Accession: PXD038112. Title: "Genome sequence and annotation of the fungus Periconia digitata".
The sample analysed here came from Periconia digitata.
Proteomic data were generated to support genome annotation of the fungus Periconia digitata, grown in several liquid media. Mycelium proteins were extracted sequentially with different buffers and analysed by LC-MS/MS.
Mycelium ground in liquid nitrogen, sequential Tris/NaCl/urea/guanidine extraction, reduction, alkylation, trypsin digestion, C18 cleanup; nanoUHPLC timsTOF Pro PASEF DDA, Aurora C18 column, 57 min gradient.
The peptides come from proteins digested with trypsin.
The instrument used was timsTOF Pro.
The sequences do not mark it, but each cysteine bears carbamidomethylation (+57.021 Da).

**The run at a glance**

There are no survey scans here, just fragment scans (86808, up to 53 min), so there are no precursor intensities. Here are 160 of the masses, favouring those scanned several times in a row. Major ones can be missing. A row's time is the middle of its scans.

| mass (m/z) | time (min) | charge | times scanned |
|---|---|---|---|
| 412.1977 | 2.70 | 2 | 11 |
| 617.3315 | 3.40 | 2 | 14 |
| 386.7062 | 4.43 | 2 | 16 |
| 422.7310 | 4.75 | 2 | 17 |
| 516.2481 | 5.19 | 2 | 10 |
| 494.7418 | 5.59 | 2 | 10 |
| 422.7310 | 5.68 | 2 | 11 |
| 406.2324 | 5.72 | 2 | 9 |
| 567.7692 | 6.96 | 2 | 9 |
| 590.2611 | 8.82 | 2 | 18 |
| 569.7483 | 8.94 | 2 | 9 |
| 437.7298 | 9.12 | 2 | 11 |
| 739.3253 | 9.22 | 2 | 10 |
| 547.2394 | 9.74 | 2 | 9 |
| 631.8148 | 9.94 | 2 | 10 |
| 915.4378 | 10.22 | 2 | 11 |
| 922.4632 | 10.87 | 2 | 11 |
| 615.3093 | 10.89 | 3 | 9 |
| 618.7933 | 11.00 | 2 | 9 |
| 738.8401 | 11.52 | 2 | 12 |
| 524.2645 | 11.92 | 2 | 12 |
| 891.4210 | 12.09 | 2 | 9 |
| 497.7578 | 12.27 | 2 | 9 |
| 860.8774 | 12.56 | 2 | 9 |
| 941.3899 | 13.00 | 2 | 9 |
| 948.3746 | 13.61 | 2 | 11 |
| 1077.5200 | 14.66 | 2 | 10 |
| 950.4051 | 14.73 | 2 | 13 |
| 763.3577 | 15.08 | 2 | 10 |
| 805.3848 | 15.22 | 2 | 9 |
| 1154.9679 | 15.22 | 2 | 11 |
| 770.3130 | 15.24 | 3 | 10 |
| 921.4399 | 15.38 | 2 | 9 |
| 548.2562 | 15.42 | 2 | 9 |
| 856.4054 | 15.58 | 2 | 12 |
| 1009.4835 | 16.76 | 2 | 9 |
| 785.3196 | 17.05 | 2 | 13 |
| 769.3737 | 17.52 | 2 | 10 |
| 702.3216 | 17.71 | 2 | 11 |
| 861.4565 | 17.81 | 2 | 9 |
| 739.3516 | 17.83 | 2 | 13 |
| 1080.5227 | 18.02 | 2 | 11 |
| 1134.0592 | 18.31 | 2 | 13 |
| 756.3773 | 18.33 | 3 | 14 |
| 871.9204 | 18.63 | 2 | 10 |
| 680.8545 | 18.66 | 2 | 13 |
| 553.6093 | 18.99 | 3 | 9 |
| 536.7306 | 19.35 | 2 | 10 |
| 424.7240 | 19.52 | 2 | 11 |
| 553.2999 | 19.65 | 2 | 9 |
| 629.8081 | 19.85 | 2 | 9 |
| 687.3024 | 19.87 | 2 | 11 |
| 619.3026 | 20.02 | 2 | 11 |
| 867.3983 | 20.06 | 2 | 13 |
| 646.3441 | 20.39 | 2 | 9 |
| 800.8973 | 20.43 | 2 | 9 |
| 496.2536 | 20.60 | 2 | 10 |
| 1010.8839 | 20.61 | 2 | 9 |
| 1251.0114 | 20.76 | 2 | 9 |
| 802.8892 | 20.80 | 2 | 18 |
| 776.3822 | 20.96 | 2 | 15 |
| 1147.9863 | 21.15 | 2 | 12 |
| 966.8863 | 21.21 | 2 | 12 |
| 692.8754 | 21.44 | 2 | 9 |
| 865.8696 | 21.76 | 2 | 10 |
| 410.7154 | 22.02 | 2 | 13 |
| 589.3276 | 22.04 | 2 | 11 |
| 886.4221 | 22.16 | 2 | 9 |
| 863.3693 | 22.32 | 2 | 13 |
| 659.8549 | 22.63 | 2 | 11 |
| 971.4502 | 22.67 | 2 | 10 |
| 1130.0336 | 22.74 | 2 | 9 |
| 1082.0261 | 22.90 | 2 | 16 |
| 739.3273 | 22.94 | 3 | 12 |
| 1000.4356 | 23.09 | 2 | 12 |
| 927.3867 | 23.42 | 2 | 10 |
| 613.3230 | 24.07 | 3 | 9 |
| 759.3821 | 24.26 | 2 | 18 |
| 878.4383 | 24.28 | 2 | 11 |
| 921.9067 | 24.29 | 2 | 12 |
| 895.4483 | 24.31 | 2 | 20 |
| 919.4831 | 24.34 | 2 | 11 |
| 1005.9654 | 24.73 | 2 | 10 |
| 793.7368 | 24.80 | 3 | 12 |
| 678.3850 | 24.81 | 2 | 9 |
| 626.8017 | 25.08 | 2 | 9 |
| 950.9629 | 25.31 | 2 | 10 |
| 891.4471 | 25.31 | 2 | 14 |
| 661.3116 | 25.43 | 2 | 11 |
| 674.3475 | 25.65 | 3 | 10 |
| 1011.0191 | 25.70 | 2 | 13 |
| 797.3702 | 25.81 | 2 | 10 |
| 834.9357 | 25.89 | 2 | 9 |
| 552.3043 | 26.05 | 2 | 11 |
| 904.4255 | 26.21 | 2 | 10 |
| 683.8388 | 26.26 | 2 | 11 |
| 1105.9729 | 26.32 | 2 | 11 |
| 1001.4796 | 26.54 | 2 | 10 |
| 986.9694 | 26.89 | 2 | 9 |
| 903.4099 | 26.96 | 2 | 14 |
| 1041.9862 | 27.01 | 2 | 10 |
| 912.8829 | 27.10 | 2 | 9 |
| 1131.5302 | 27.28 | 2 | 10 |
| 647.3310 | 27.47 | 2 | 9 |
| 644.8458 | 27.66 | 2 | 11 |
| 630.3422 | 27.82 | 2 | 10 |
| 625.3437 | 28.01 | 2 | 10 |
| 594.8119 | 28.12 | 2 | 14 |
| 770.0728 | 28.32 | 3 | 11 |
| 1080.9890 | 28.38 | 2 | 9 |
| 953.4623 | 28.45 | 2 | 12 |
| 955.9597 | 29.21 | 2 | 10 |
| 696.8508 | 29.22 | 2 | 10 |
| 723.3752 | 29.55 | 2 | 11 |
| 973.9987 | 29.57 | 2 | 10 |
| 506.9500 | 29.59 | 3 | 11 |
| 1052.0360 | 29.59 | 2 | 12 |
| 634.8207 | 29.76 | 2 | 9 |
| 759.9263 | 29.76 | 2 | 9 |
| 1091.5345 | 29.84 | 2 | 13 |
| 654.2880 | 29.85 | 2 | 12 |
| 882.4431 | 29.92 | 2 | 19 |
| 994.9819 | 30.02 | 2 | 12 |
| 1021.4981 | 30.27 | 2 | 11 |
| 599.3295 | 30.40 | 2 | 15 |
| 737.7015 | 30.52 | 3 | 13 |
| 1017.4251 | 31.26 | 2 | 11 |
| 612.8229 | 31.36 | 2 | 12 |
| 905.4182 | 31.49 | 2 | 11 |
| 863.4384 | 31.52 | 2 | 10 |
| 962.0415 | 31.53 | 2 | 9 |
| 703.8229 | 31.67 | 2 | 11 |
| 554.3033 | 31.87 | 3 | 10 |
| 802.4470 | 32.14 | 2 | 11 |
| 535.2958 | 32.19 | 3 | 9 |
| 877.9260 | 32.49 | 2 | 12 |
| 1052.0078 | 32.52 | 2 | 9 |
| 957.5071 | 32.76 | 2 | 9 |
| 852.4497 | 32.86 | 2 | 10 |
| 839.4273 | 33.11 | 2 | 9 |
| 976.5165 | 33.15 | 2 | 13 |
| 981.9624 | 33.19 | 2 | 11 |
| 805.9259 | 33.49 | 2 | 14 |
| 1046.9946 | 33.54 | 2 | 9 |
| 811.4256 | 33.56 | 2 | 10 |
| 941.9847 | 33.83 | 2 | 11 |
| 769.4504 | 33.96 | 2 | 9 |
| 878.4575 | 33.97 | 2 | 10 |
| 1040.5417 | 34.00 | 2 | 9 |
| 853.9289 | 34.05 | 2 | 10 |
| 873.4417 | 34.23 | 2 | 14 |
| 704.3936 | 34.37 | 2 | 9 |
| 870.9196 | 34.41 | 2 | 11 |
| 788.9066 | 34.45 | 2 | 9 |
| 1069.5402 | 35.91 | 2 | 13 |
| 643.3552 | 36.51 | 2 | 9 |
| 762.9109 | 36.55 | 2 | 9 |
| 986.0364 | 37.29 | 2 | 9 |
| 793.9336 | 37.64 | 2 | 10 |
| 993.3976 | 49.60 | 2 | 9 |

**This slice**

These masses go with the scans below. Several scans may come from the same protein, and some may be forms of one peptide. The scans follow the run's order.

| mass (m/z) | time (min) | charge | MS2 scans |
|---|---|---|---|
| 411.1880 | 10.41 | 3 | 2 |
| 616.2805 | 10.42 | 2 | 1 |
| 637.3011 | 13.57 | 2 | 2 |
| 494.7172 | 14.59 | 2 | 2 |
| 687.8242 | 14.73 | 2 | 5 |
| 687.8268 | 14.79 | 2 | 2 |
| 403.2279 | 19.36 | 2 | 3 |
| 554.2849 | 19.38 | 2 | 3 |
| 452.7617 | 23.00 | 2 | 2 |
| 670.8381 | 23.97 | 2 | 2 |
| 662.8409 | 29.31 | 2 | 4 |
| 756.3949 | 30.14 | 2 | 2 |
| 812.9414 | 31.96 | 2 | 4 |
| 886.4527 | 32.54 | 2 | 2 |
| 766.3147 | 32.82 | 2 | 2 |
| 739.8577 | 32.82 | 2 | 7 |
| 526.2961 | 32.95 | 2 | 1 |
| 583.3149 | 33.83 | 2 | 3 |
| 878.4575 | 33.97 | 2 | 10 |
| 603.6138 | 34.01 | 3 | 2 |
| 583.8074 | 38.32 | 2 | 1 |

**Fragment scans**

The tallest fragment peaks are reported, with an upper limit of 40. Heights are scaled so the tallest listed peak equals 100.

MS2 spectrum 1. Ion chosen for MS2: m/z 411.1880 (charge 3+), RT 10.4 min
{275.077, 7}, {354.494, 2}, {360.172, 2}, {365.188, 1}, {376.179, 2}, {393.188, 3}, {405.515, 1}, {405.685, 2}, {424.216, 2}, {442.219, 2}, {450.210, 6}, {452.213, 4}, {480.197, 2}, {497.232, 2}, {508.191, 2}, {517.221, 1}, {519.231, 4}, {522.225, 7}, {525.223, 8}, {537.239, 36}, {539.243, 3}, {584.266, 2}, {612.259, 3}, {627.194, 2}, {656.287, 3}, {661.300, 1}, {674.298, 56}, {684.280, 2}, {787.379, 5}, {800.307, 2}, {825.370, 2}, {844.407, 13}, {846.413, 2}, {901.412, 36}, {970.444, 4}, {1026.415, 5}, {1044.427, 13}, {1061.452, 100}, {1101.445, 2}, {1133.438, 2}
Marked peaks: 393.188 [y(3) +MSR], 450.210 [y(4) +G], 537.239 [y(5) +S], 674.298 [y(6) +H], 787.379 [y(7) +I], 844.407 [y(8) +G], 901.412 [y(9) +G], 1061.452 [y(10) +C], 519.231 [y(5)-H2O], 656.287 [y(6)-H2O], 1044.427 [y(10)-NH3], 522.225 [y(10)-H2O++], 405.515 [parent-NH3+++], 275.077 [int. CGG], 365.188 [int. GGIH]
Sequence: GLCGGIHSGMSR - 0.99
Source protein: ATP synthase subunit gamma (PDIGIT_LOCUS2127, A0A9W4U644)

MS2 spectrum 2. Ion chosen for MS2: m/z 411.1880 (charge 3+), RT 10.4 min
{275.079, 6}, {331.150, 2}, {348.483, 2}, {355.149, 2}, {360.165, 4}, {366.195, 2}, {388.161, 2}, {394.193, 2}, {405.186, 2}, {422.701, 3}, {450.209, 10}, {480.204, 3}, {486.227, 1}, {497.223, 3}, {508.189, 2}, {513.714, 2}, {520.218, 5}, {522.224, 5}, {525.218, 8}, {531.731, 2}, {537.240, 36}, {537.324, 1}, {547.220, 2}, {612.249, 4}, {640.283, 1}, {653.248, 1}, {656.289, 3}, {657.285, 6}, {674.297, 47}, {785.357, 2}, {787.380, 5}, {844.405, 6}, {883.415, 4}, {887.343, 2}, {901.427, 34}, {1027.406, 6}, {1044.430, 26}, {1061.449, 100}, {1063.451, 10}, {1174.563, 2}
Same precursor as scan 1 and at about the same time. Recurring here: scan 1's y(4), y(5), y(6), y(7), y(8), y(9) and y(10).
Marked peaks: 450.209 [y(4)], 537.240 [y(5) +S], 674.297 [y(6) +H], 787.380 [y(7) +I], 394.193 [y(7)++], 844.405 [y(8) +G], 422.701 [y(8)++], 901.427 [y(9) +G], 1061.449 [y(10) +C], 388.161 [b(4)], 520.218 [y(5)-NH3], 656.289 [y(6)-H2O], 883.415 [y(9)-H2O], 1044.430 [y(10)-NH3], 522.224 [y(10)-H2O++], 360.165 [a(4)], 405.186 [parent-H2O+++], 275.079 [int. CGG]
Sequence: GLCGGIHSGMSR - 0.99
Source protein: ATP synthase subunit gamma (PDIGIT_LOCUS2127, A0A9W4U644)

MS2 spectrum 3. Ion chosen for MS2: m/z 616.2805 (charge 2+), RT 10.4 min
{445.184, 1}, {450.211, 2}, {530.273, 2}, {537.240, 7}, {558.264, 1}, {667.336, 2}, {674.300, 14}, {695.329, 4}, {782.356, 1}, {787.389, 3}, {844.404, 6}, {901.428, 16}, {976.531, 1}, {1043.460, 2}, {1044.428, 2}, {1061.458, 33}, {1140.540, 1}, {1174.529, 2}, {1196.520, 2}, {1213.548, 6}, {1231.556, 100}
Same neutral mass as scan 1, at another charge and at about the same time. Recurring here: scan 1's y(4), y(5), y(6), y(7), y(8), y(9) and y(10).
Marked peaks: 450.211 [y(4)], 537.240 [y(5) +S], 674.300 [y(6) +H], 787.389 [y(7) +I], 844.404 [y(8) +G], 901.428 [y(9) +G], 1061.458 [y(10) +C], 1174.529 [y(11) +L], 445.184 [b(5)], 558.264 [b(6) +I], 695.329 [b(7) +H], 782.356 [b(8) +S], 1043.460 [y(10)-H2O], 1044.428 [y(10)-NH3], 530.273 [a(6)], 1231.556 [parent]
Sequence: GLCGGIHSGMSR - 0.99
Source protein: ATP synthase subunit gamma (PDIGIT_LOCUS2127, A0A9W4U644)

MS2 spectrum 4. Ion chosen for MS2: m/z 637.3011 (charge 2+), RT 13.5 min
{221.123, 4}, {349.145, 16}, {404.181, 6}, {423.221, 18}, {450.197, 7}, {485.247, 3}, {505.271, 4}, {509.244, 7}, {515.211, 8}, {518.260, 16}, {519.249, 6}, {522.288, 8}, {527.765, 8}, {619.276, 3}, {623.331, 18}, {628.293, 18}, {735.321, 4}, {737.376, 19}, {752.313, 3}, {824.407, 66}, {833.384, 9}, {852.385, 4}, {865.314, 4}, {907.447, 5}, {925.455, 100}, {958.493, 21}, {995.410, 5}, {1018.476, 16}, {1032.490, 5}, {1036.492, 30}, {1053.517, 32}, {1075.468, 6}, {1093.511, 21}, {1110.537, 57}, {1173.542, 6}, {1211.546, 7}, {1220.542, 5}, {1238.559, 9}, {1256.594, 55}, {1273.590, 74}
Marked peaks: 423.221 [y(3) +FEK], 522.288 [y(4) +V], 623.331 [y(5) +T], 737.376 [y(6) +N], 824.407 [y(7) +S], 925.455 [y(8) +T], 1053.517 [y(9) +Q], 1110.537 [y(10) +G], 349.145 [b(3) +YGQ], 450.197 [b(4) +T], 752.313 [b(7) +SNT], 907.447 [y(8)-H2O], 1036.492 [y(9)-NH3], 518.260 [y(9)-H2O++], 1093.511 [y(10)-NH3], 833.384 [b(8)-H2O], 628.293 [parent-H2O++], 1273.590 [parent]
Sequence: YGQTSNTVFEK - 0.99
Source protein: ATP synthase subunit gamma (PDIGIT_LOCUS2127, A0A9W4U644)

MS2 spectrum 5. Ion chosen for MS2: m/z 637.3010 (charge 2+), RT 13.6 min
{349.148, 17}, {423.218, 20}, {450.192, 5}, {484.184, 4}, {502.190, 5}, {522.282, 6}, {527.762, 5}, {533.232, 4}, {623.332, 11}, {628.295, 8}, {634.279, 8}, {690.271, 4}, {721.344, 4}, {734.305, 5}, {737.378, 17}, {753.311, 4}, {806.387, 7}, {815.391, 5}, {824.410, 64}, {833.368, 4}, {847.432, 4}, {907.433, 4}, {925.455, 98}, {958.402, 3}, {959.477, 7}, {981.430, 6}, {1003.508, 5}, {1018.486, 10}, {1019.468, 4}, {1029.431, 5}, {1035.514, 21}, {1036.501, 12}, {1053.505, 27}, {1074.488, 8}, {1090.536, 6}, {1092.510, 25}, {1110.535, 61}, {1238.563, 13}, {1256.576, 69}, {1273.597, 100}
The same precursor as scan 4 and at about the same time. The peaks in common include scan 4's y(3), y(4), y(5), y(6), y(7), y(8), y(9) and y(10).
Marked peaks: 423.218 [y(3) +FEK], 522.282 [y(4) +V], 623.332 [y(5) +T], 737.378 [y(6) +N], 824.410 [y(7) +S], 925.455 [y(8) +T], 1053.505 [y(9) +Q], 1110.535 [y(10) +G], 349.148 [b(3) +YGQ], 450.192 [b(4) +T], 806.387 [y(7)-H2O], 907.433 [y(8)-H2O], 1035.514 [y(9)-H2O], 1036.501 [y(9)-NH3], 1092.510 [y(10)-H2O], 734.305 [b(7)-H2O], 833.368 [b(8)-H2O], 981.430 [b(9)-NH3], 628.295 [parent-H2O++], 1273.597 [parent]
Sequence: YGQTSNTVFEK - 0.99
Source protein: ATP synthase subunit gamma (PDIGIT_LOCUS2127, A0A9W4U644)

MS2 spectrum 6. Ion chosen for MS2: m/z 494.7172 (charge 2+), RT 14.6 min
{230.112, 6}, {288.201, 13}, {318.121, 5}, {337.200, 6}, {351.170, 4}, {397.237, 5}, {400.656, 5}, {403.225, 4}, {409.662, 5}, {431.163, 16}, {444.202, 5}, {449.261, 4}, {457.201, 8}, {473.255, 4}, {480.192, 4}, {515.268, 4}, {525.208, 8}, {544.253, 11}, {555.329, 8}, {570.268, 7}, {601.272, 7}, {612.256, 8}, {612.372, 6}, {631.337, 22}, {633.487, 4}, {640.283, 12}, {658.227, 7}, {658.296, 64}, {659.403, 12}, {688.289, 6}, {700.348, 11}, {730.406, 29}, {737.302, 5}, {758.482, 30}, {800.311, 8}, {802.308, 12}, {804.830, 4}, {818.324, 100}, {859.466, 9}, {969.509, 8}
Relative to scan 1, the neutral mass is about 243.12 Da lighter. Moved by the same mass: that scan's y(7) to 544.253 (y(5) here), y(8) to 601.272 (y(6) here), y(9) to 658.296 (y(7) here), y(10) to 818.324 (y(8) here).
Marked peaks: 431.163 [y(4)], 544.253 [y(5) +I], 601.272 [y(6) +G], 658.296 [y(7) +G], 818.324 [y(8) +C], 409.662 [y(8)++], 640.283 [y(7)-H2O], 800.311 [y(8)-H2O], 400.656 [y(8)-H2O++], 457.201 [y(9)-H2O++]
Sequence: GLCGGIHSGM - 0.99
Source protein: ATP synthase subunit gamma (PDIGIT_LOCUS2127, A0A9W4U644)

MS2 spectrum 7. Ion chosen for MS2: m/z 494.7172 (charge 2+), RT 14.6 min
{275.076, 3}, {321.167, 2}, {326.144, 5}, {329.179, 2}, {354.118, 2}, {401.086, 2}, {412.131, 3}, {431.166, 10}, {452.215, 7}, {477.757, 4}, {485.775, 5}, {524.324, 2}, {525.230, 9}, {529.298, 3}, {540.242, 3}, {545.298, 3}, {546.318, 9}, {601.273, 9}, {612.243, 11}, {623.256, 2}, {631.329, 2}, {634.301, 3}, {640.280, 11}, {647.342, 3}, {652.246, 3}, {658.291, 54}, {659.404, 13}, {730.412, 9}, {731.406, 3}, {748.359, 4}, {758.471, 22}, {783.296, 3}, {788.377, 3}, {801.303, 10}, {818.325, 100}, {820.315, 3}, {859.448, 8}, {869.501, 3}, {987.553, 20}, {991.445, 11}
The same precursor as scan 6 and at about the same time. The peaks in common include that scan's y(4), y(6), y(7) and y(8).
Marked peaks: 431.166 [y(4)], 601.273 [y(6) +GI], 658.291 [y(7) +G], 818.325 [y(8) +C], 640.280 [y(7)-H2O]
Sequence: GLCGGIHSGM - 0.85 / another sequence or form - 0.15
Source protein: ATP synthase subunit gamma (PDIGIT_LOCUS2127, A0A9W4U644)

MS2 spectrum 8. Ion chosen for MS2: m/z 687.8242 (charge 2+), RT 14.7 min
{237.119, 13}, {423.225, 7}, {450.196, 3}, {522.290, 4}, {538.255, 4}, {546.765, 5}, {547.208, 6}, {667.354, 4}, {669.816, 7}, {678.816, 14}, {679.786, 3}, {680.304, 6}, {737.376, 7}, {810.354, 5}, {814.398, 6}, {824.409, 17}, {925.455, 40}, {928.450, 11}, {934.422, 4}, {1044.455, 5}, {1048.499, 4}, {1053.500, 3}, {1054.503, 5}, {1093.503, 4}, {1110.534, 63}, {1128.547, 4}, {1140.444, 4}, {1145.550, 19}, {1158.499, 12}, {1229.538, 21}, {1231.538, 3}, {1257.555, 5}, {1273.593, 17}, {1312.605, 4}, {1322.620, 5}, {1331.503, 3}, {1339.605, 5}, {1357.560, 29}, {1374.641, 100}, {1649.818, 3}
Against scan 4, the neutral mass is about 101.05 Da heavier. Shared peaks include that scan's y(3), y(4), y(6), y(7), y(8), y(9) and y(10). Shifted by that mass: scan 4's b(3) to 450.196 (b(4) here).
Marked peaks: 423.225 [y(3) +FEK], 522.290 [y(4) +V], 737.376 [y(6) +NT], 824.409 [y(7) +S], 925.455 [y(8) +T], 1053.500 [y(9) +Q], 1110.534 [y(10) +G], 1273.593 [y(11) +Y], 450.196 [b(4)], 1093.503 [y(10)-NH3], 546.765 [y(10)-H2O++], 934.422 [b(9)-H2O], 237.119 [a(2)], 678.816 [parent-H2O++], 1374.641 [parent], 1054.503 [y(9) iso1]
Sequence: TYGQTSNTVFEK - 0.99
Source protein: ATP synthase subunit gamma (PDIGIT_LOCUS2127, A0A9W4U644)

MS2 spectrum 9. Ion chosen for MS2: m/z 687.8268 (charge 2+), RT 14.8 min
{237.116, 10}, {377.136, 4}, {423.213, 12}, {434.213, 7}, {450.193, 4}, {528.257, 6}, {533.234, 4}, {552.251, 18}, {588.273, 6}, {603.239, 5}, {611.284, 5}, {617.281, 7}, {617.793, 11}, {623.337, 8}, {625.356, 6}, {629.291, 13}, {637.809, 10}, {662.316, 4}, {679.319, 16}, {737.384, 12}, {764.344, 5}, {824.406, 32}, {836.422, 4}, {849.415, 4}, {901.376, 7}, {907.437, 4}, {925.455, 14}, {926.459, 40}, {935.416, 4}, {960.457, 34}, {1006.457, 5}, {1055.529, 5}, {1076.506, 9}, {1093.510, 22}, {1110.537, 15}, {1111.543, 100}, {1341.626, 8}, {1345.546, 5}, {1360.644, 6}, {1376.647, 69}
The same precursor as scan 8 and at about the same time. The peaks in common include that scan's b(4), y(6), y(7), y(8) and y(10).
Marked peaks: 423.213 [y(3) +FEK], 623.337 [y(5) +TV], 737.384 [y(6) +N], 824.406 [y(7) +S], 925.455 [y(8) +T], 1110.537 [y(10) +GQ], 450.193 [b(4)], 907.437 [y(8)-H2O], 1093.510 [y(10)-NH3], 533.234 [b(5)-H2O], 935.416 [b(9)-NH3], 679.319 [parent-NH3++]
Sequence: TYGQTSNTVFEK - 0.90
Source protein: ATP synthase subunit gamma (PDIGIT_LOCUS2127, A0A9W4U644)

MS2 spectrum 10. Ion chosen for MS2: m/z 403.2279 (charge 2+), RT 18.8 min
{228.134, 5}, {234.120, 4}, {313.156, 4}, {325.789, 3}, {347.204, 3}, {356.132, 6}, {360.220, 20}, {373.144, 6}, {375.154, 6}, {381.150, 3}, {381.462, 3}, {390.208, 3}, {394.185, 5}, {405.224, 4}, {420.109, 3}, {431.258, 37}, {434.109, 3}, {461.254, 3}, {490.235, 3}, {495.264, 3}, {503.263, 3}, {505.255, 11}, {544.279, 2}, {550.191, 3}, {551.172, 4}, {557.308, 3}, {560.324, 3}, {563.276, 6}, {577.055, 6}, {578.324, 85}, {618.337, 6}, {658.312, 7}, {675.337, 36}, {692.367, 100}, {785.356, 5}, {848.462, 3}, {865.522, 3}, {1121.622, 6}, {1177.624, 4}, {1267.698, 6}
Marked peaks: 360.220 [y(4)], 431.258 [y(5) +A], 578.324 [y(6) +F], 692.367 [y(7) +N], 228.134 [b(2) +LN], 503.263 [b(5) +FAG], 675.337 [y(7)-NH3], 347.204 [a(3)]
Sequence: LNFAGVGK - 0.99
Source protein: ATP synthase subunit gamma (PDIGIT_LOCUS2127, A0A9W4U644)

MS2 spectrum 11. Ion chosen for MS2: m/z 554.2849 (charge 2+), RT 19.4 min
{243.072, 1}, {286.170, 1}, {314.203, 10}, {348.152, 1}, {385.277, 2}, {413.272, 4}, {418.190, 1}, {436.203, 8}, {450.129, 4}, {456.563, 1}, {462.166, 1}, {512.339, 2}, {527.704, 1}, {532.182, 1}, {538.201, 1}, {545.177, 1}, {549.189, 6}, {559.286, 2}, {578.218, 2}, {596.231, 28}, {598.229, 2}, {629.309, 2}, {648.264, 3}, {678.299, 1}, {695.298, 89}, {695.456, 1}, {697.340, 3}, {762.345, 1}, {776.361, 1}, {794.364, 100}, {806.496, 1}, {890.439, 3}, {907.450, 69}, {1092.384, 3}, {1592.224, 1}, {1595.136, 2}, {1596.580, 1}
Marked peaks: 436.203 [y(4)], 596.231 [y(5) +C], 695.298 [y(6) +V], 348.152 [y(6)++], 794.364 [y(7) +V], 907.450 [y(8) +I], 314.203 [b(3) +SLI], 413.272 [b(4) +V], 512.339 [b(5) +V], 418.190 [y(4)-H2O], 578.218 [y(5)-H2O], 776.361 [y(7)-H2O], 385.277 [a(4)]
Sequence: SLIVVCSSDK - 0.99
Source protein: ATP synthase subunit gamma (PDIGIT_LOCUS2127, A0A9W4U644)

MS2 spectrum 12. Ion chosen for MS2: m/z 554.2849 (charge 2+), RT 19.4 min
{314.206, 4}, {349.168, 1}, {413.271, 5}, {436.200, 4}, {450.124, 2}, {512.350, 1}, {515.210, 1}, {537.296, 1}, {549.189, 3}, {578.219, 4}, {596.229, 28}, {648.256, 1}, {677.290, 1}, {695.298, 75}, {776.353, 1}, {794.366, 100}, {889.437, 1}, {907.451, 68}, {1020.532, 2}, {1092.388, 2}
The same precursor as scan 11 and at about the same time. Shared peaks include scan 11's b(3), b(4), y(4), y(5), y(6), y(7) and y(8).
Marked peaks: 349.168 [y(3) +SDK], 436.200 [y(4) +S], 596.229 [y(5) +C], 695.298 [y(6) +V], 794.366 [y(7) +V], 907.451 [y(8) +I], 1020.532 [y(9) +L], 314.206 [b(3) +SLI], 413.271 [b(4) +V], 578.219 [y(5)-H2O], 677.290 [y(6)-H2O], 776.353 [y(7)-H2O], 889.437 [y(8)-H2O], 450.124 [int. CSSD]
Sequence: SLIVVCSSDK - 0.99
Source protein: ATP synthase subunit gamma (PDIGIT_LOCUS2127, A0A9W4U644)

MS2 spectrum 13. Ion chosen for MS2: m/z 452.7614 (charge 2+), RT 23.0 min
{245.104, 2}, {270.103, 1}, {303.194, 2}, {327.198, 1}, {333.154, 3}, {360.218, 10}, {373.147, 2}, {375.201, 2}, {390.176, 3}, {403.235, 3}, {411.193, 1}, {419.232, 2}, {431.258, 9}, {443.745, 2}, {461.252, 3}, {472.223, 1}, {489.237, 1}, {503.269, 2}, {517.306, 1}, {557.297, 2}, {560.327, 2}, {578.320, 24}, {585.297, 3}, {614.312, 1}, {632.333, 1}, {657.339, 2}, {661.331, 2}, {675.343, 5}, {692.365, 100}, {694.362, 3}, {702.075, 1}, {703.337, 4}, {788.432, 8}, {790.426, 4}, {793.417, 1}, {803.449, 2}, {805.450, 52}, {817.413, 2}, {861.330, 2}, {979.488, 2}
Relative to scan 10, this peptide measures about 99.07 Da heavier. Shared peaks include that scan's y(4), y(5), y(6) and y(7). Shifted by that mass: that scan's b(2) to 327.198 (b(3) here).
Marked peaks: 303.194 [y(3) +VGK], 360.218 [y(4) +G], 431.258 [y(5) +A], 578.320 [y(6) +F], 692.365 [y(7) +N], 805.450 [y(8) +L], 403.235 [y(8)++], 327.198 [b(3) +VLN], 675.343 [y(7)-NH3], 788.432 [y(8)-NH3], 585.297 [b(6)-NH3], 333.154 [int. NFA], 375.201 [int. LNF], 390.176 [int. NFAG]
Sequence: VLNFAGVGK - 0.99
Source protein: ATP synthase subunit gamma (PDIGIT_LOCUS2127, A0A9W4U644)

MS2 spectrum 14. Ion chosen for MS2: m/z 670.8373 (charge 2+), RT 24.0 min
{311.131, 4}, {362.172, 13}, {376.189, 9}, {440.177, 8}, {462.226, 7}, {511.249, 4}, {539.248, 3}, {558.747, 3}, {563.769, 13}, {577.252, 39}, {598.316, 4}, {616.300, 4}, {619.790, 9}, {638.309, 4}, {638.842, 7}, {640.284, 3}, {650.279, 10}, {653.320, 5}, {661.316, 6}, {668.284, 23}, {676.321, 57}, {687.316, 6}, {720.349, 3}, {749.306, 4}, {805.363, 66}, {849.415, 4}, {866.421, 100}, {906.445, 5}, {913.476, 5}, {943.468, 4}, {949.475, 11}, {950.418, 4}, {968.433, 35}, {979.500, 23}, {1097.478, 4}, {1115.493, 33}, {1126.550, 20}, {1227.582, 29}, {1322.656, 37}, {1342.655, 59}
Marked peaks: 866.421 [y(8)], 979.500 [y(9) +L], 1126.550 [y(10) +M[Oxidation]], 563.769 [y(10)++], 1227.582 [y(11) +T], 362.172 [b(3) +ITM[Oxidation]], 638.842 [parent-CH4SO++]
Sequence: ITM[Oxidation]LPGDYSSIK - 0.90
Source protein: ATP synthase subunit gamma (PDIGIT_LOCUS2127, A0A9W4U644)

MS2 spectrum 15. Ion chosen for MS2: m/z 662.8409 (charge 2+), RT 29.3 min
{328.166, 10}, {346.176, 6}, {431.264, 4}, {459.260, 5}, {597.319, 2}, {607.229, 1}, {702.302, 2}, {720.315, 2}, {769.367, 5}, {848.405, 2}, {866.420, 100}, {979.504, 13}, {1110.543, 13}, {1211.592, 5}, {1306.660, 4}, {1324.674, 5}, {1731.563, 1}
Compared with scan 14, the neutral mass is about 15.99 Da lighter. Recurring here: scan 14's y(8) and y(9). Shifted by that mass: that scan's b(3) to 346.176, y(10) to 1110.543, y(11) to 1211.592.
Marked peaks: 597.319 [y(5)], 769.367 [y(7) +GD], 866.420 [y(8) +P], 979.504 [y(9) +L], 1110.543 [y(10) +M], 1211.592 [y(11) +T], 346.176 [b(3) +ITM], 459.260 [b(4) +L], 848.405 [y(8)-H2O], 328.166 [b(3)-H2O], 431.264 [a(4)], 1324.674 [parent], 607.229 [int. PGDYSS]
Sequence: ITMLPGDYSSIK - 0.99
Source protein: ATP synthase subunit gamma (PDIGIT_LOCUS2127, A0A9W4U644)

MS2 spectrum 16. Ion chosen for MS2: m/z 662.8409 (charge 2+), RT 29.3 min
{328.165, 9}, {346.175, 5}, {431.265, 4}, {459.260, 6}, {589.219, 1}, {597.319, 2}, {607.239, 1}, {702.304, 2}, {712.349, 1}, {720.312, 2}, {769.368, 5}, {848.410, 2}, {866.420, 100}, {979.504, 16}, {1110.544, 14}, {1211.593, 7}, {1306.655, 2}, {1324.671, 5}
The same precursor as scan 15 and at about the same time. Recurring here: that scan's b(3), b(4), y(5), y(7), y(8), y(9), y(10) and y(11).
Marked peaks: 597.319 [y(5)], 712.349 [y(6) +D], 769.368 [y(7) +G], 866.420 [y(8) +P], 979.504 [y(9) +L], 1110.544 [y(10) +M], 1211.593 [y(11) +T], 346.175 [b(3) +ITM], 459.260 [b(4) +L], 848.410 [y(8)-H2O], 328.165 [b(3)-H2O], 431.265 [a(4)], 1324.671 [parent]
Sequence: ITMLPGDYSSIK - 0.99
Source protein: ATP synthase subunit gamma (PDIGIT_LOCUS2127, A0A9W4U644)

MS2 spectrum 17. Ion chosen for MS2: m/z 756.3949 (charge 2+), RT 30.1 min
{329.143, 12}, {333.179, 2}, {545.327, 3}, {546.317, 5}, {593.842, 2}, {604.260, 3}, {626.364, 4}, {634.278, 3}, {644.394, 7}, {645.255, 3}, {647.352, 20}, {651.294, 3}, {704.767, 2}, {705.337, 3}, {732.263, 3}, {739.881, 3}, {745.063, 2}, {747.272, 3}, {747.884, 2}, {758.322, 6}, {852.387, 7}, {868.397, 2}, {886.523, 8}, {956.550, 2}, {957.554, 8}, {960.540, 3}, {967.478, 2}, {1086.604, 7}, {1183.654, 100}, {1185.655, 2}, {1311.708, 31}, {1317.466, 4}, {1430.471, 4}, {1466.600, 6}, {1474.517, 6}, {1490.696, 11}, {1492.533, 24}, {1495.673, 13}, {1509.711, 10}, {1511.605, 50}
Marked peaks: 333.179 [y(3) +GEK], 545.327 [y(5) +VL], 644.394 [y(6) +V], 886.523 [y(8) +EL], 957.554 [y(9) +A], 1086.604 [y(10) +E], 1183.654 [y(11) +P], 1311.708 [y(12) +Q], 329.143 [b(3) +AEQ], 868.397 [b(8)], 967.478 [b(9) +V], 647.352 [y(12)-H2O++], 747.884 [parent-NH3++]
Sequence: AEQPEAELVVLGEK - 0.99
Source protein: ATP synthase subunit gamma (PDIGIT_LOCUS2127, A0A9W4U644)

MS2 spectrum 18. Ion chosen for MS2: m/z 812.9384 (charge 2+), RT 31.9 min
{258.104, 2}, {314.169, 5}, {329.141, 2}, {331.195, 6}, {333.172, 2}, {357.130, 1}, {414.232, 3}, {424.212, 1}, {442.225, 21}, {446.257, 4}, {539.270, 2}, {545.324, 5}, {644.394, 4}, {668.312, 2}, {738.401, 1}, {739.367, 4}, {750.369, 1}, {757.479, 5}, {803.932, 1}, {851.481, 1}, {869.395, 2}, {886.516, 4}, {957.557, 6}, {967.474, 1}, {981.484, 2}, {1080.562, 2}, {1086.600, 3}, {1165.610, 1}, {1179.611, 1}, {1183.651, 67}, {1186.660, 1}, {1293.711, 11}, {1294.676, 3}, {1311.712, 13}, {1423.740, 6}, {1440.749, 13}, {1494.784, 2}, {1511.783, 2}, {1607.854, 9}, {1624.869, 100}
Compared with scan 17, the neutral mass is about 113.09 Da heavier. Shared peaks include scan 17's y(3), y(5), y(6), y(8), y(9), y(10), y(11) and y(12). Shifted by that mass: scan 17's b(3) to 442.225 (b(4) here), b(8) to 981.484 (b(9) here), b(9) to 1080.562 (b(10) here).
Marked peaks: 333.172 [y(3) +GEK], 446.257 [y(4) +L], 545.324 [y(5) +V], 644.394 [y(6) +V], 757.479 [y(7) +L], 886.516 [y(8) +E], 957.557 [y(9) +A], 1086.600 [y(10) +E], 1183.651 [y(11) +P], 1311.712 [y(12) +Q], 1440.749 [y(13) +E], 1511.783 [y(14) +A], 314.169 [b(3) +LAE], 442.225 [b(4) +Q], 539.270 [b(5) +P], 668.312 [b(6) +E], 739.367 [b(7) +A], 981.484 [b(9) +EL], 1080.562 [b(10) +V], 1179.611 [b(11) +V], 1293.711 [y(12)-H2O], 1294.676 [y(12)-NH3], 1423.740 [y(13)-NH3], 424.212 [b(4)-H2O], 414.232 [a(4)], 803.932 [parent-H2O++], 1624.869 [parent], 329.141 [int. AEQ]
Sequence: LAEQPEAELVVLGEK - 0.99
Source protein: ATP synthase subunit gamma (PDIGIT_LOCUS2127, A0A9W4U644)

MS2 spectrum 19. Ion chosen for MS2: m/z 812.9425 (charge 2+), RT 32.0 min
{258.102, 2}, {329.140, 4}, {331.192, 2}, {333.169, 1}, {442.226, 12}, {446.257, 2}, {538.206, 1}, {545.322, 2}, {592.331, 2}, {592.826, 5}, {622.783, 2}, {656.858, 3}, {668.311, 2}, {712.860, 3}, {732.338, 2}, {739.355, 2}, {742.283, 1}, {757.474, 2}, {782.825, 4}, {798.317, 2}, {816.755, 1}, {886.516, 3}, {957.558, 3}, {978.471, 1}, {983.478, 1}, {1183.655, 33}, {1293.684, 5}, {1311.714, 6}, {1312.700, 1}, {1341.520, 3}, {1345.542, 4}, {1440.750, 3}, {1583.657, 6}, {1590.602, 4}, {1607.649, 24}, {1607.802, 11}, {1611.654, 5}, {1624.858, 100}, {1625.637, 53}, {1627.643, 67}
The same precursor as scan 18 and at about the same time. The peaks in common include scan 18's y(4), y(5), y(7), y(8), y(9), y(11), y(12) and y(13).
Marked peaks: 333.169 [y(3) +GEK], 446.257 [y(4) +L], 545.322 [y(5) +V], 757.474 [y(7) +LV], 886.516 [y(8) +E], 957.558 [y(9) +A], 1183.655 [y(11) +PE], 592.331 [y(11)++], 1311.714 [y(12) +Q], 1440.750 [y(13) +E], 442.226 [b(4)], 668.311 [b(6) +PE], 739.355 [b(7) +A], 1293.684 [y(12)-H2O], 1624.858 [parent]
Sequence: LAEQPEAELVVLGEK - 0.99
Source protein: ATP synthase subunit gamma (PDIGIT_LOCUS2127, A0A9W4U644)

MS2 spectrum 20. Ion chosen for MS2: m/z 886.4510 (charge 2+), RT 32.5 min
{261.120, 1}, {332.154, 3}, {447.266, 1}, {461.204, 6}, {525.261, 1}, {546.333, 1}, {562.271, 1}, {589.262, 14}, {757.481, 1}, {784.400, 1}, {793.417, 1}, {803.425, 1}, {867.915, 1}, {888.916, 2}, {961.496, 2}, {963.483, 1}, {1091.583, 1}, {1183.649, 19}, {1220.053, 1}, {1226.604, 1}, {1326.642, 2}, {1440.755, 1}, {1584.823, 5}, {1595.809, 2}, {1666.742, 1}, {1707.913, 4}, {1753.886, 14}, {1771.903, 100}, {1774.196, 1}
Relative to scan 19, the neutral mass is about 147.02 Da heavier. Shared peaks include scan 19's y(7), y(11) and y(13).
Marked peaks: 757.481 [y(7)], 1183.649 [y(11)], 1440.755 [y(13) +EQ], 461.204 [b(4)], 589.262 [b(5) +Q], 1326.642 [b(12)], 525.261 [b(5)-CH4SO], 1771.903 [parent]
Sequence: M[Oxidation]LAEQPEAELVVLGEK - 0.90
Source protein: ATP synthase subunit gamma (PDIGIT_LOCUS2127, A0A9W4U644)

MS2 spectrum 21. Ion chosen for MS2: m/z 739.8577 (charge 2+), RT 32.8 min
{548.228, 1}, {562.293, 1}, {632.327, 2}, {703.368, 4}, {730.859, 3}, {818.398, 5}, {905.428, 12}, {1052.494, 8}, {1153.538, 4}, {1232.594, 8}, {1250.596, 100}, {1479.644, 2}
Marked peaks: 632.327 [y(6)], 703.368 [y(7) +A], 818.398 [y(8) +D], 905.428 [y(9) +S], 1052.494 [y(10) +F], 1153.538 [y(11) +T], 1250.596 [y(12) +P], 1232.594 [y(12)-H2O], 730.859 [parent-H2O++], 548.228 [int. PTFSD]
Sequence: DIPTFSDAASIADR - 0.99
Source protein: ATP synthase subunit gamma (PDIGIT_LOCUS2127, A0A9W4U644)

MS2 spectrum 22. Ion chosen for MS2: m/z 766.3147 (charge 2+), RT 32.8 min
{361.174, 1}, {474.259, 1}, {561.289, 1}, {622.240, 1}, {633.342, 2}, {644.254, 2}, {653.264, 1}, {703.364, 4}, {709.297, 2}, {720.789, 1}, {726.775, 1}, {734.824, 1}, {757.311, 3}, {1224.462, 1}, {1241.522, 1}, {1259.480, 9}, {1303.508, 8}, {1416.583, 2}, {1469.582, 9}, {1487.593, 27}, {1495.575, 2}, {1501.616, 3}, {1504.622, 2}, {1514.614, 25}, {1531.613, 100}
Marked peaks: 361.174 [y(3) +ADR], 474.259 [y(4) +I], 561.289 [y(5) +S], 703.364 [y(7) +AA], 1303.508 [y(12)], 1416.583 [y(13) +I], 1224.462 [b(12)-H2O], 757.311 [parent-H2O++], 1531.613 [parent]
Sequence: DIPTFSDAASIADR plus an iron(III) ion in place of three protons (+52.911 Da), site not determined - 0.40 / another sequence or form - 0.60
Source protein: ATP synthase subunit gamma (PDIGIT_LOCUS2127, A0A9W4U644), if the peptide is right

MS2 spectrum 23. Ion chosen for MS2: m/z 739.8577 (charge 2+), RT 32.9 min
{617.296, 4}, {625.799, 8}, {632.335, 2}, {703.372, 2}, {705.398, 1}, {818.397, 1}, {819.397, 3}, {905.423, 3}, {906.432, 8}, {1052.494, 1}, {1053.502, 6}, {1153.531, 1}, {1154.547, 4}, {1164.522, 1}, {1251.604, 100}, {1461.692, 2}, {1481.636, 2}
Same precursor as scan 21 and at about the same time. Shared peaks include that scan's y(6), y(7), y(8), y(9), y(10) and y(11).
Marked peaks: 632.335 [y(6)], 703.372 [y(7) +A], 818.397 [y(8) +D], 905.423 [y(9) +S], 1052.494 [y(10) +F], 1153.531 [y(11) +T], 625.799 [y(12)++ +P], 617.296 [y(12)-NH3++]
Sequence: DIPTFSDAASIADR - 0.99
Source protein: ATP synthase subunit gamma (PDIGIT_LOCUS2127, A0A9W4U644)

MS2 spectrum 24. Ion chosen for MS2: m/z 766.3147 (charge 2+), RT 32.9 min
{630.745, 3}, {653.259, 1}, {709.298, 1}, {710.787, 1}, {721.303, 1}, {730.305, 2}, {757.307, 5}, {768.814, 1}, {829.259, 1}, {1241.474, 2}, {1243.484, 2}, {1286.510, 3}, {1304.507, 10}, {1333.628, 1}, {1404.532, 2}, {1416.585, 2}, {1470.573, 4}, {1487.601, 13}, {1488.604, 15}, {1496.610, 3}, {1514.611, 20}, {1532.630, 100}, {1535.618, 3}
Marked peaks: 1416.585 [y(13)], 829.259 [b(7)], 1286.510 [y(12)-NH3], 757.307 [parent-H2O++]
Sequence: DIPTFSDAASIADR with an iron(III) ion in place of three protons (+52.911 Da) (unlocalised) - 0.40 / another sequence or form - 0.60
Source protein: ATP synthase subunit gamma (PDIGIT_LOCUS2127, A0A9W4U644), if the peptide is right

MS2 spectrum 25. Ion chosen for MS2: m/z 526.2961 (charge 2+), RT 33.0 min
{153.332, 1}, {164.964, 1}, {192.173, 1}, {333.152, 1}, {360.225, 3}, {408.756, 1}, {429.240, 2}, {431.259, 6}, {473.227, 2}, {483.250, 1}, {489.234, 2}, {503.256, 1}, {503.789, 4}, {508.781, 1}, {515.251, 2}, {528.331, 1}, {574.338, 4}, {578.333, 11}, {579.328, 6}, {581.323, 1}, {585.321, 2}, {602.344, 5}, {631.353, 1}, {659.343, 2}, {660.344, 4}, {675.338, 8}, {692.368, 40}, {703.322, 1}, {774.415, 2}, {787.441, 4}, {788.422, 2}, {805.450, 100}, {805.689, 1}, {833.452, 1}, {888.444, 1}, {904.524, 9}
Compared with scan 13, this peptide measures about 147.07 Da heavier. The peaks in common include that scan's y(5), y(6) and y(8).
Marked peaks: 431.259 [y(5)], 578.333 [y(6) +F], 805.450 [y(8) +LN], 904.524 [y(9) +V], 360.225 [b(3) +FVL], 692.368 [b(6) +NFA], 788.422 [y(8)-NH3], 675.338 [b(6)-NH3], 888.444 [b(9)-NH3], 333.152 [int. NFA]
Sequence: FVLNFAGVGK - 0.99
Source protein: ATP synthase subunit gamma (PDIGIT_LOCUS2127, A0A9W4U644)

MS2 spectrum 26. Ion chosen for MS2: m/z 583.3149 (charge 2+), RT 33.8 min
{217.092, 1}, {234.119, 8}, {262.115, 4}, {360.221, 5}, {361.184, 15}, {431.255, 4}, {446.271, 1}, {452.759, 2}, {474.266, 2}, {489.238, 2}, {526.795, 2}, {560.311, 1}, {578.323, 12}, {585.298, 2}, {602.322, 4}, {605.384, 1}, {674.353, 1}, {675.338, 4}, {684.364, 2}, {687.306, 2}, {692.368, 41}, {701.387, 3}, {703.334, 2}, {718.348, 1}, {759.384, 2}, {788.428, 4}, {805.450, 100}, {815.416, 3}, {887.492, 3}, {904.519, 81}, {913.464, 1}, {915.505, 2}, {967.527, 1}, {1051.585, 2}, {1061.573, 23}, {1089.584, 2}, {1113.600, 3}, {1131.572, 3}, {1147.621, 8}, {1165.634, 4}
Compared with scan 25, this peptide measures about 114.04 Da heavier. Shared peaks include that scan's y(5), y(6), y(8) and y(9). Moved by the same mass: that scan's b(3) to 474.266 (b(4) here).
Marked peaks: 360.221 [y(4)], 431.255 [y(5) +A], 578.323 [y(6) +F], 692.368 [y(7) +N], 805.450 [y(8) +L], 904.519 [y(9) +V], 452.759 [y(9)++], 1051.585 [y(10) +F], 262.115 [b(2) +NF], 361.184 [b(3) +V], 474.266 [b(4) +L], 675.338 [y(7)-NH3], 788.428 [y(8)-NH3], 887.492 [y(9)-NH3], 718.348 [b(6)-NH3], 234.119 [a(2)], 446.271 [a(4)], 1165.634 [parent]
Sequence: NFVLNFAGVGK - 0.99
Source protein: ATP synthase subunit gamma (PDIGIT_LOCUS2127, A0A9W4U644)

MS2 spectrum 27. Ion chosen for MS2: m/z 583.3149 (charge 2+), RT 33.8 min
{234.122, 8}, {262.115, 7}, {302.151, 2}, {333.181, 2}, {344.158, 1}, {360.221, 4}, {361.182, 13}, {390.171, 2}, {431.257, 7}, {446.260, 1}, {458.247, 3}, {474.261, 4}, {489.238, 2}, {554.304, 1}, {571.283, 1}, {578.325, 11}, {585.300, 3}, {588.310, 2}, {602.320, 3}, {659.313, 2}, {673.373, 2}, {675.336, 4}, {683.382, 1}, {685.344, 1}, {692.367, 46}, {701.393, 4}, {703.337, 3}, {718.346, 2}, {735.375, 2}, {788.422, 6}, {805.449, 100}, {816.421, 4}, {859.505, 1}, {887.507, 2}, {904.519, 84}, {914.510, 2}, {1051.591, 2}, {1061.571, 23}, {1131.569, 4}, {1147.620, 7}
Same precursor as scan 26 and at about the same time. Recurring here: scan 26's b(3), y(4), y(5), y(6), y(7), y(8), y(9) and y(10).
Marked peaks: 360.221 [y(4)], 431.257 [y(5) +A], 578.325 [y(6) +F], 692.367 [y(7) +N], 805.449 [y(8) +L], 904.519 [y(9) +V], 1051.591 [y(10) +F], 262.115 [b(2) +NF], 361.182 [b(3) +V], 588.310 [b(5) +LN], 735.375 [b(6) +F], 675.336 [y(7)-NH3], 788.422 [y(8)-NH3], 344.158 [b(3)-NH3], 571.283 [b(5)-NH3], 718.346 [b(6)-NH3], 234.122 [a(2)], 390.171 [int. NFAG]
Sequence: NFVLNFAGVGK - 0.99
Source protein: ATP synthase subunit gamma (PDIGIT_LOCUS2127, A0A9W4U644)

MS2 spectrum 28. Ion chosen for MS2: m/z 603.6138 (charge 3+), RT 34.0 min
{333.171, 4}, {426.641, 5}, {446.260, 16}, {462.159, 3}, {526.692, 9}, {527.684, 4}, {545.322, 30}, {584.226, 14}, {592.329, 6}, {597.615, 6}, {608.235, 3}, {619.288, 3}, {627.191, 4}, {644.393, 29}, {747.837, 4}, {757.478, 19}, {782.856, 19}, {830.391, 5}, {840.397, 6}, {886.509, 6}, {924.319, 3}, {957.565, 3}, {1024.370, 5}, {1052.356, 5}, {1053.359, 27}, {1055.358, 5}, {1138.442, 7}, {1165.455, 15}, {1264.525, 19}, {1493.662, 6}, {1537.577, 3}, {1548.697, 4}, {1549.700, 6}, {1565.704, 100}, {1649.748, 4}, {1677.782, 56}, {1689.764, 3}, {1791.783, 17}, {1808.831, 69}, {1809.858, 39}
Against scan 19, the neutral mass is about 183.95 Da heavier. Shared peaks include that scan's y(3), y(4), y(5), y(7), y(8), y(9) and y(11)++.
Marked peaks: 333.171 [y(3) +GEK], 446.260 [y(4) +L], 545.322 [y(5) +V], 644.393 [y(6) +V], 757.478 [y(7) +L], 886.509 [y(8) +E], 957.565 [y(9) +A], 592.329 [y(11)++ +PE], 1493.662 [y(13) +E[Cation:Fe]Q], 782.856 [y(14)++ +A], 1677.782 [y(15) +L], 1052.356 [b(9)], 1165.455 [b(10) +L], 1264.525 [b(11) +V], 830.391 [y(15)-H2O++], 597.615 [parent-H2O+++], 1808.831 [parent]
Sequence: MLAEQPEAELVVLGEK with an iron(III) ion in place of three protons (+52.911 Da) (unlocalised) - 0.90
Source protein: ATP synthase subunit gamma (PDIGIT_LOCUS2127, A0A9W4U644)

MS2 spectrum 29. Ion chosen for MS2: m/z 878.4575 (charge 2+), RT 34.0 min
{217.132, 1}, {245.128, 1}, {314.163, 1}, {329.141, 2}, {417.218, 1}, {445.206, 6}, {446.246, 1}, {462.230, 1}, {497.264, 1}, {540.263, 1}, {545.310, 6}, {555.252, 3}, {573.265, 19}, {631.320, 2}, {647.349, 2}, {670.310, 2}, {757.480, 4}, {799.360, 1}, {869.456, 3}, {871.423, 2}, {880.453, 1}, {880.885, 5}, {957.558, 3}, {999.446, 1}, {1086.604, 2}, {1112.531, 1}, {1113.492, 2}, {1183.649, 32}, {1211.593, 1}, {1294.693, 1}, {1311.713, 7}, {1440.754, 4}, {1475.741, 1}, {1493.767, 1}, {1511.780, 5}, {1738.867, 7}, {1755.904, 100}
Compared with scan 20, the neutral mass is about 15.99 Da lighter. The peaks in common include that scan's y(7), y(11) and y(13). Moved by the same mass: scan 20's b(4) to 445.206, b(5) to 573.265.
Marked peaks: 757.480 [y(7)], 957.558 [y(9) +AE], 1086.604 [y(10) +E], 1183.649 [y(11) +P], 1311.713 [y(12) +Q], 1440.754 [y(13) +E], 1511.780 [y(14) +A], 245.128 [b(2) +ML], 445.206 [b(4) +AE], 573.265 [b(5) +Q], 670.310 [b(6) +P], 799.360 [b(7) +E], 999.446 [b(9) +AE], 1112.531 [b(10) +L], 1211.593 [b(11) +V], 1294.693 [y(12)-NH3], 647.349 [y(12)-H2O++], 1493.767 [y(14)-H2O], 555.252 [b(5)-H2O], 417.218 [a(4)], 869.456 [parent-H2O++], 1755.904 [parent], 540.263 [int. PEAEL]
Sequence: MLAEQPEAELVVLGEK - 0.99
Source protein: ATP synthase subunit gamma (PDIGIT_LOCUS2127, A0A9W4U644)

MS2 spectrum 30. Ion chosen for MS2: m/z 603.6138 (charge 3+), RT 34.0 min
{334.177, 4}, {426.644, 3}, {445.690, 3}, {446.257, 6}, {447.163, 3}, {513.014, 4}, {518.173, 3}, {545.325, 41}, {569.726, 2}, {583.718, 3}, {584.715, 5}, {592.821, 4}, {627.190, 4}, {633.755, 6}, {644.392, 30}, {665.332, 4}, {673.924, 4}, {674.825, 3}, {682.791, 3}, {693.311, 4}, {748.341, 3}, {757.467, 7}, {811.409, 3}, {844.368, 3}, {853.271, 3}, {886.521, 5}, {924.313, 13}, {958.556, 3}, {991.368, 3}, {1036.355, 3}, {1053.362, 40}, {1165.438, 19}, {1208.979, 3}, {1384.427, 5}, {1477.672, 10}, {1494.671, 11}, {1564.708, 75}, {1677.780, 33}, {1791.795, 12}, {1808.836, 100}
Marked peaks: 446.257 [y(4)], 545.325 [y(5) +V], 644.392 [y(6) +V], 757.467 [y(7) +L], 886.521 [y(8) +E], 1564.708 [y(14)], 1677.780 [y(15) +L], 1165.438 [b(10)]
Sequence: MLAEQPEAELVVLGEK plus an iron(III) ion in place of three protons (+52.911 Da), site not determined - 0.40 / another sequence or form - 0.60
Source protein: ATP synthase subunit gamma (PDIGIT_LOCUS2127, A0A9W4U644), if the peptide is right

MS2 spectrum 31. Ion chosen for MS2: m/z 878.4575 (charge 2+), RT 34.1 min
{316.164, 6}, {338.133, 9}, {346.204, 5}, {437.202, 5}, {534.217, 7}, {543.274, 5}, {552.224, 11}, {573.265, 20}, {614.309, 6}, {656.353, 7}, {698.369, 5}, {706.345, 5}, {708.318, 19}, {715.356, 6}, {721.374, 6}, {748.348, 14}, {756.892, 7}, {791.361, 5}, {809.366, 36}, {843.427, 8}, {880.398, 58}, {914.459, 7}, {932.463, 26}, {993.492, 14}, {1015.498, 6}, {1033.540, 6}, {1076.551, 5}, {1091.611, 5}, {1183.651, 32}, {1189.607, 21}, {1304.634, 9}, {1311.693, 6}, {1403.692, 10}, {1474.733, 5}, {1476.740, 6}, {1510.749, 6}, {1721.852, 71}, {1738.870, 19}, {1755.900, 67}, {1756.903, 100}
The same precursor as scan 29 and at about the same time. The peaks in common include scan 29's b(5), y(11) and y(12).
Marked peaks: 1183.651 [y(11)], 1311.693 [y(12) +Q], 656.353 [y(12)++], 316.164 [b(3) +MLA], 573.265 [b(5) +EQ], 1755.900 [parent], 1756.903 [parent iso1]
Sequence: MLAEQPEAELVVLGEK - 0.60 / another sequence or form - 0.40
Source protein: ATP synthase subunit gamma (PDIGIT_LOCUS2127, A0A9W4U644), if the peptide is right

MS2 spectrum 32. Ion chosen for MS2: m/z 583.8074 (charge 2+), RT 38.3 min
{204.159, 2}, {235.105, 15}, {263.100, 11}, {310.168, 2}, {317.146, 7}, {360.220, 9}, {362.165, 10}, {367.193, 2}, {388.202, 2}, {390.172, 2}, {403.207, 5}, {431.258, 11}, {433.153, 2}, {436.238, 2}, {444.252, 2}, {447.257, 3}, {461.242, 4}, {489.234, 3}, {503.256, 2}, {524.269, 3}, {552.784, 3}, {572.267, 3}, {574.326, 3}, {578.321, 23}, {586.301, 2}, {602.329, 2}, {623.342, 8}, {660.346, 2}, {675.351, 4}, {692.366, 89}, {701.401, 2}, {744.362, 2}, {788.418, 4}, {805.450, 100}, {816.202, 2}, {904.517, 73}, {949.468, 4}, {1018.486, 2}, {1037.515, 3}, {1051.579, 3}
Relative to scan 26, the neutral mass is about 0.99 Da heavier. Shared peaks include scan 26's y(4), y(5), y(6), y(7), y(8), y(9) and y(10). Shifted by that mass: that scan's b(2) to 263.100, b(3) to 362.165.
Marked peaks: 360.220 [y(4)], 431.258 [y(5) +A], 578.321 [y(6) +F], 692.366 [y(7) +N], 805.450 [y(8) +L], 904.517 [y(9) +V], 1051.579 [y(10) +F], 263.100 [b(2) +N[Deamidated]F], 362.165 [b(3) +V], 788.418 [y(8)-NH3], 444.252 [y(9)-NH3++], 572.267 [b(5)-NH3], 235.105 [a(2)], 390.172 [int. NFAG]
Sequence: N[Deamidated]FVLNFAGVGK - 0.98
Source protein: ATP synthase subunit gamma (PDIGIT_LOCUS2127, A0A9W4U644)

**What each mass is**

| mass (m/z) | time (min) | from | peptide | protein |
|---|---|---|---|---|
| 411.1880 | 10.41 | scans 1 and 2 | GLCGGIHSGMSR | ATP synthase subunit gamma (A0A9W4U644) |
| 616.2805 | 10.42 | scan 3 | GLCGGIHSGMSR | ATP synthase subunit gamma (A0A9W4U644) |
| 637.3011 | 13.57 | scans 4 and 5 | YGQTSNTVFEK | ATP synthase subunit gamma (A0A9W4U644) |
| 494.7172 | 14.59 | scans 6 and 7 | GLCGGIHSGM | ATP synthase subunit gamma (A0A9W4U644) |
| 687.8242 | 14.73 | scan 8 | TYGQTSNTVFEK | ATP synthase subunit gamma (A0A9W4U644) |
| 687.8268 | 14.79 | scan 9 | TYGQTSNTVFEK | ATP synthase subunit gamma (A0A9W4U644) |
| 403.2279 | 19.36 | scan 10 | LNFAGVGK | ATP synthase subunit gamma (A0A9W4U644) |
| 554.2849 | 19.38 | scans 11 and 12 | SLIVVCSSDK | ATP synthase subunit gamma (A0A9W4U644) |
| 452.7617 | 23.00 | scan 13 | VLNFAGVGK | ATP synthase subunit gamma (A0A9W4U644) |
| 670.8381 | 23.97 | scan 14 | ITM[Oxidation]LPGDYSSIK | ATP synthase subunit gamma (A0A9W4U644) |
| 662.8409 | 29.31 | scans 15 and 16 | ITMLPGDYSSIK | ATP synthase subunit gamma (A0A9W4U644) |
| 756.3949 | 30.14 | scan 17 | AEQPEAELVVLGEK | ATP synthase subunit gamma (A0A9W4U644) |
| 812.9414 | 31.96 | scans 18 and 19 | LAEQPEAELVVLGEK | ATP synthase subunit gamma (A0A9W4U644) |
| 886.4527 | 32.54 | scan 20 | M[Oxidation]LAEQPEAELVVLGEK | ATP synthase subunit gamma (A0A9W4U644) |
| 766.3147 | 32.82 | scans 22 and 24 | DIPTFSDAASIADR plus an iron(III) ion in place of three protons (+52.911 Da), site not determined (only a guess) | ATP synthase subunit gamma (A0A9W4U644), if the peptide is right |
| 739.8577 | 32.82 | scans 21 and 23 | DIPTFSDAASIADR | ATP synthase subunit gamma (A0A9W4U644) |
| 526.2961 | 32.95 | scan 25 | FVLNFAGVGK | ATP synthase subunit gamma (A0A9W4U644) |
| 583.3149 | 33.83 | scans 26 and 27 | NFVLNFAGVGK | ATP synthase subunit gamma (A0A9W4U644) |
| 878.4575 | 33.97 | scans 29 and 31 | MLAEQPEAELVVLGEK | ATP synthase subunit gamma (A0A9W4U644) |
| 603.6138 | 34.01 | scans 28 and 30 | MLAEQPEAELVVLGEK with an iron(III) ion in place of three protons (+52.911 Da); the site is not settled | ATP synthase subunit gamma (A0A9W4U644) |
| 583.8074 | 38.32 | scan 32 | N[Deamidated]FVLNFAGVGK | ATP synthase subunit gamma (A0A9W4U644) |

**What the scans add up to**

- Scans 1, 2, 3, 4, 5, 6, 7, 8, 9, 10, 11, 12, 13, 14, 15, 16, 17, 18, 19, 20, 21, 23, 25, 26, 27, 28, 29 and 32: 14 peptides of ATP synthase subunit gamma (PDIGIT_LOCUS2127, A0A9W4U644). These scans cover residues 75-86, 99-120, 125-140 and 152-188 of its 303 residues. Scans 22, 24, 30 and 31 may belong here too.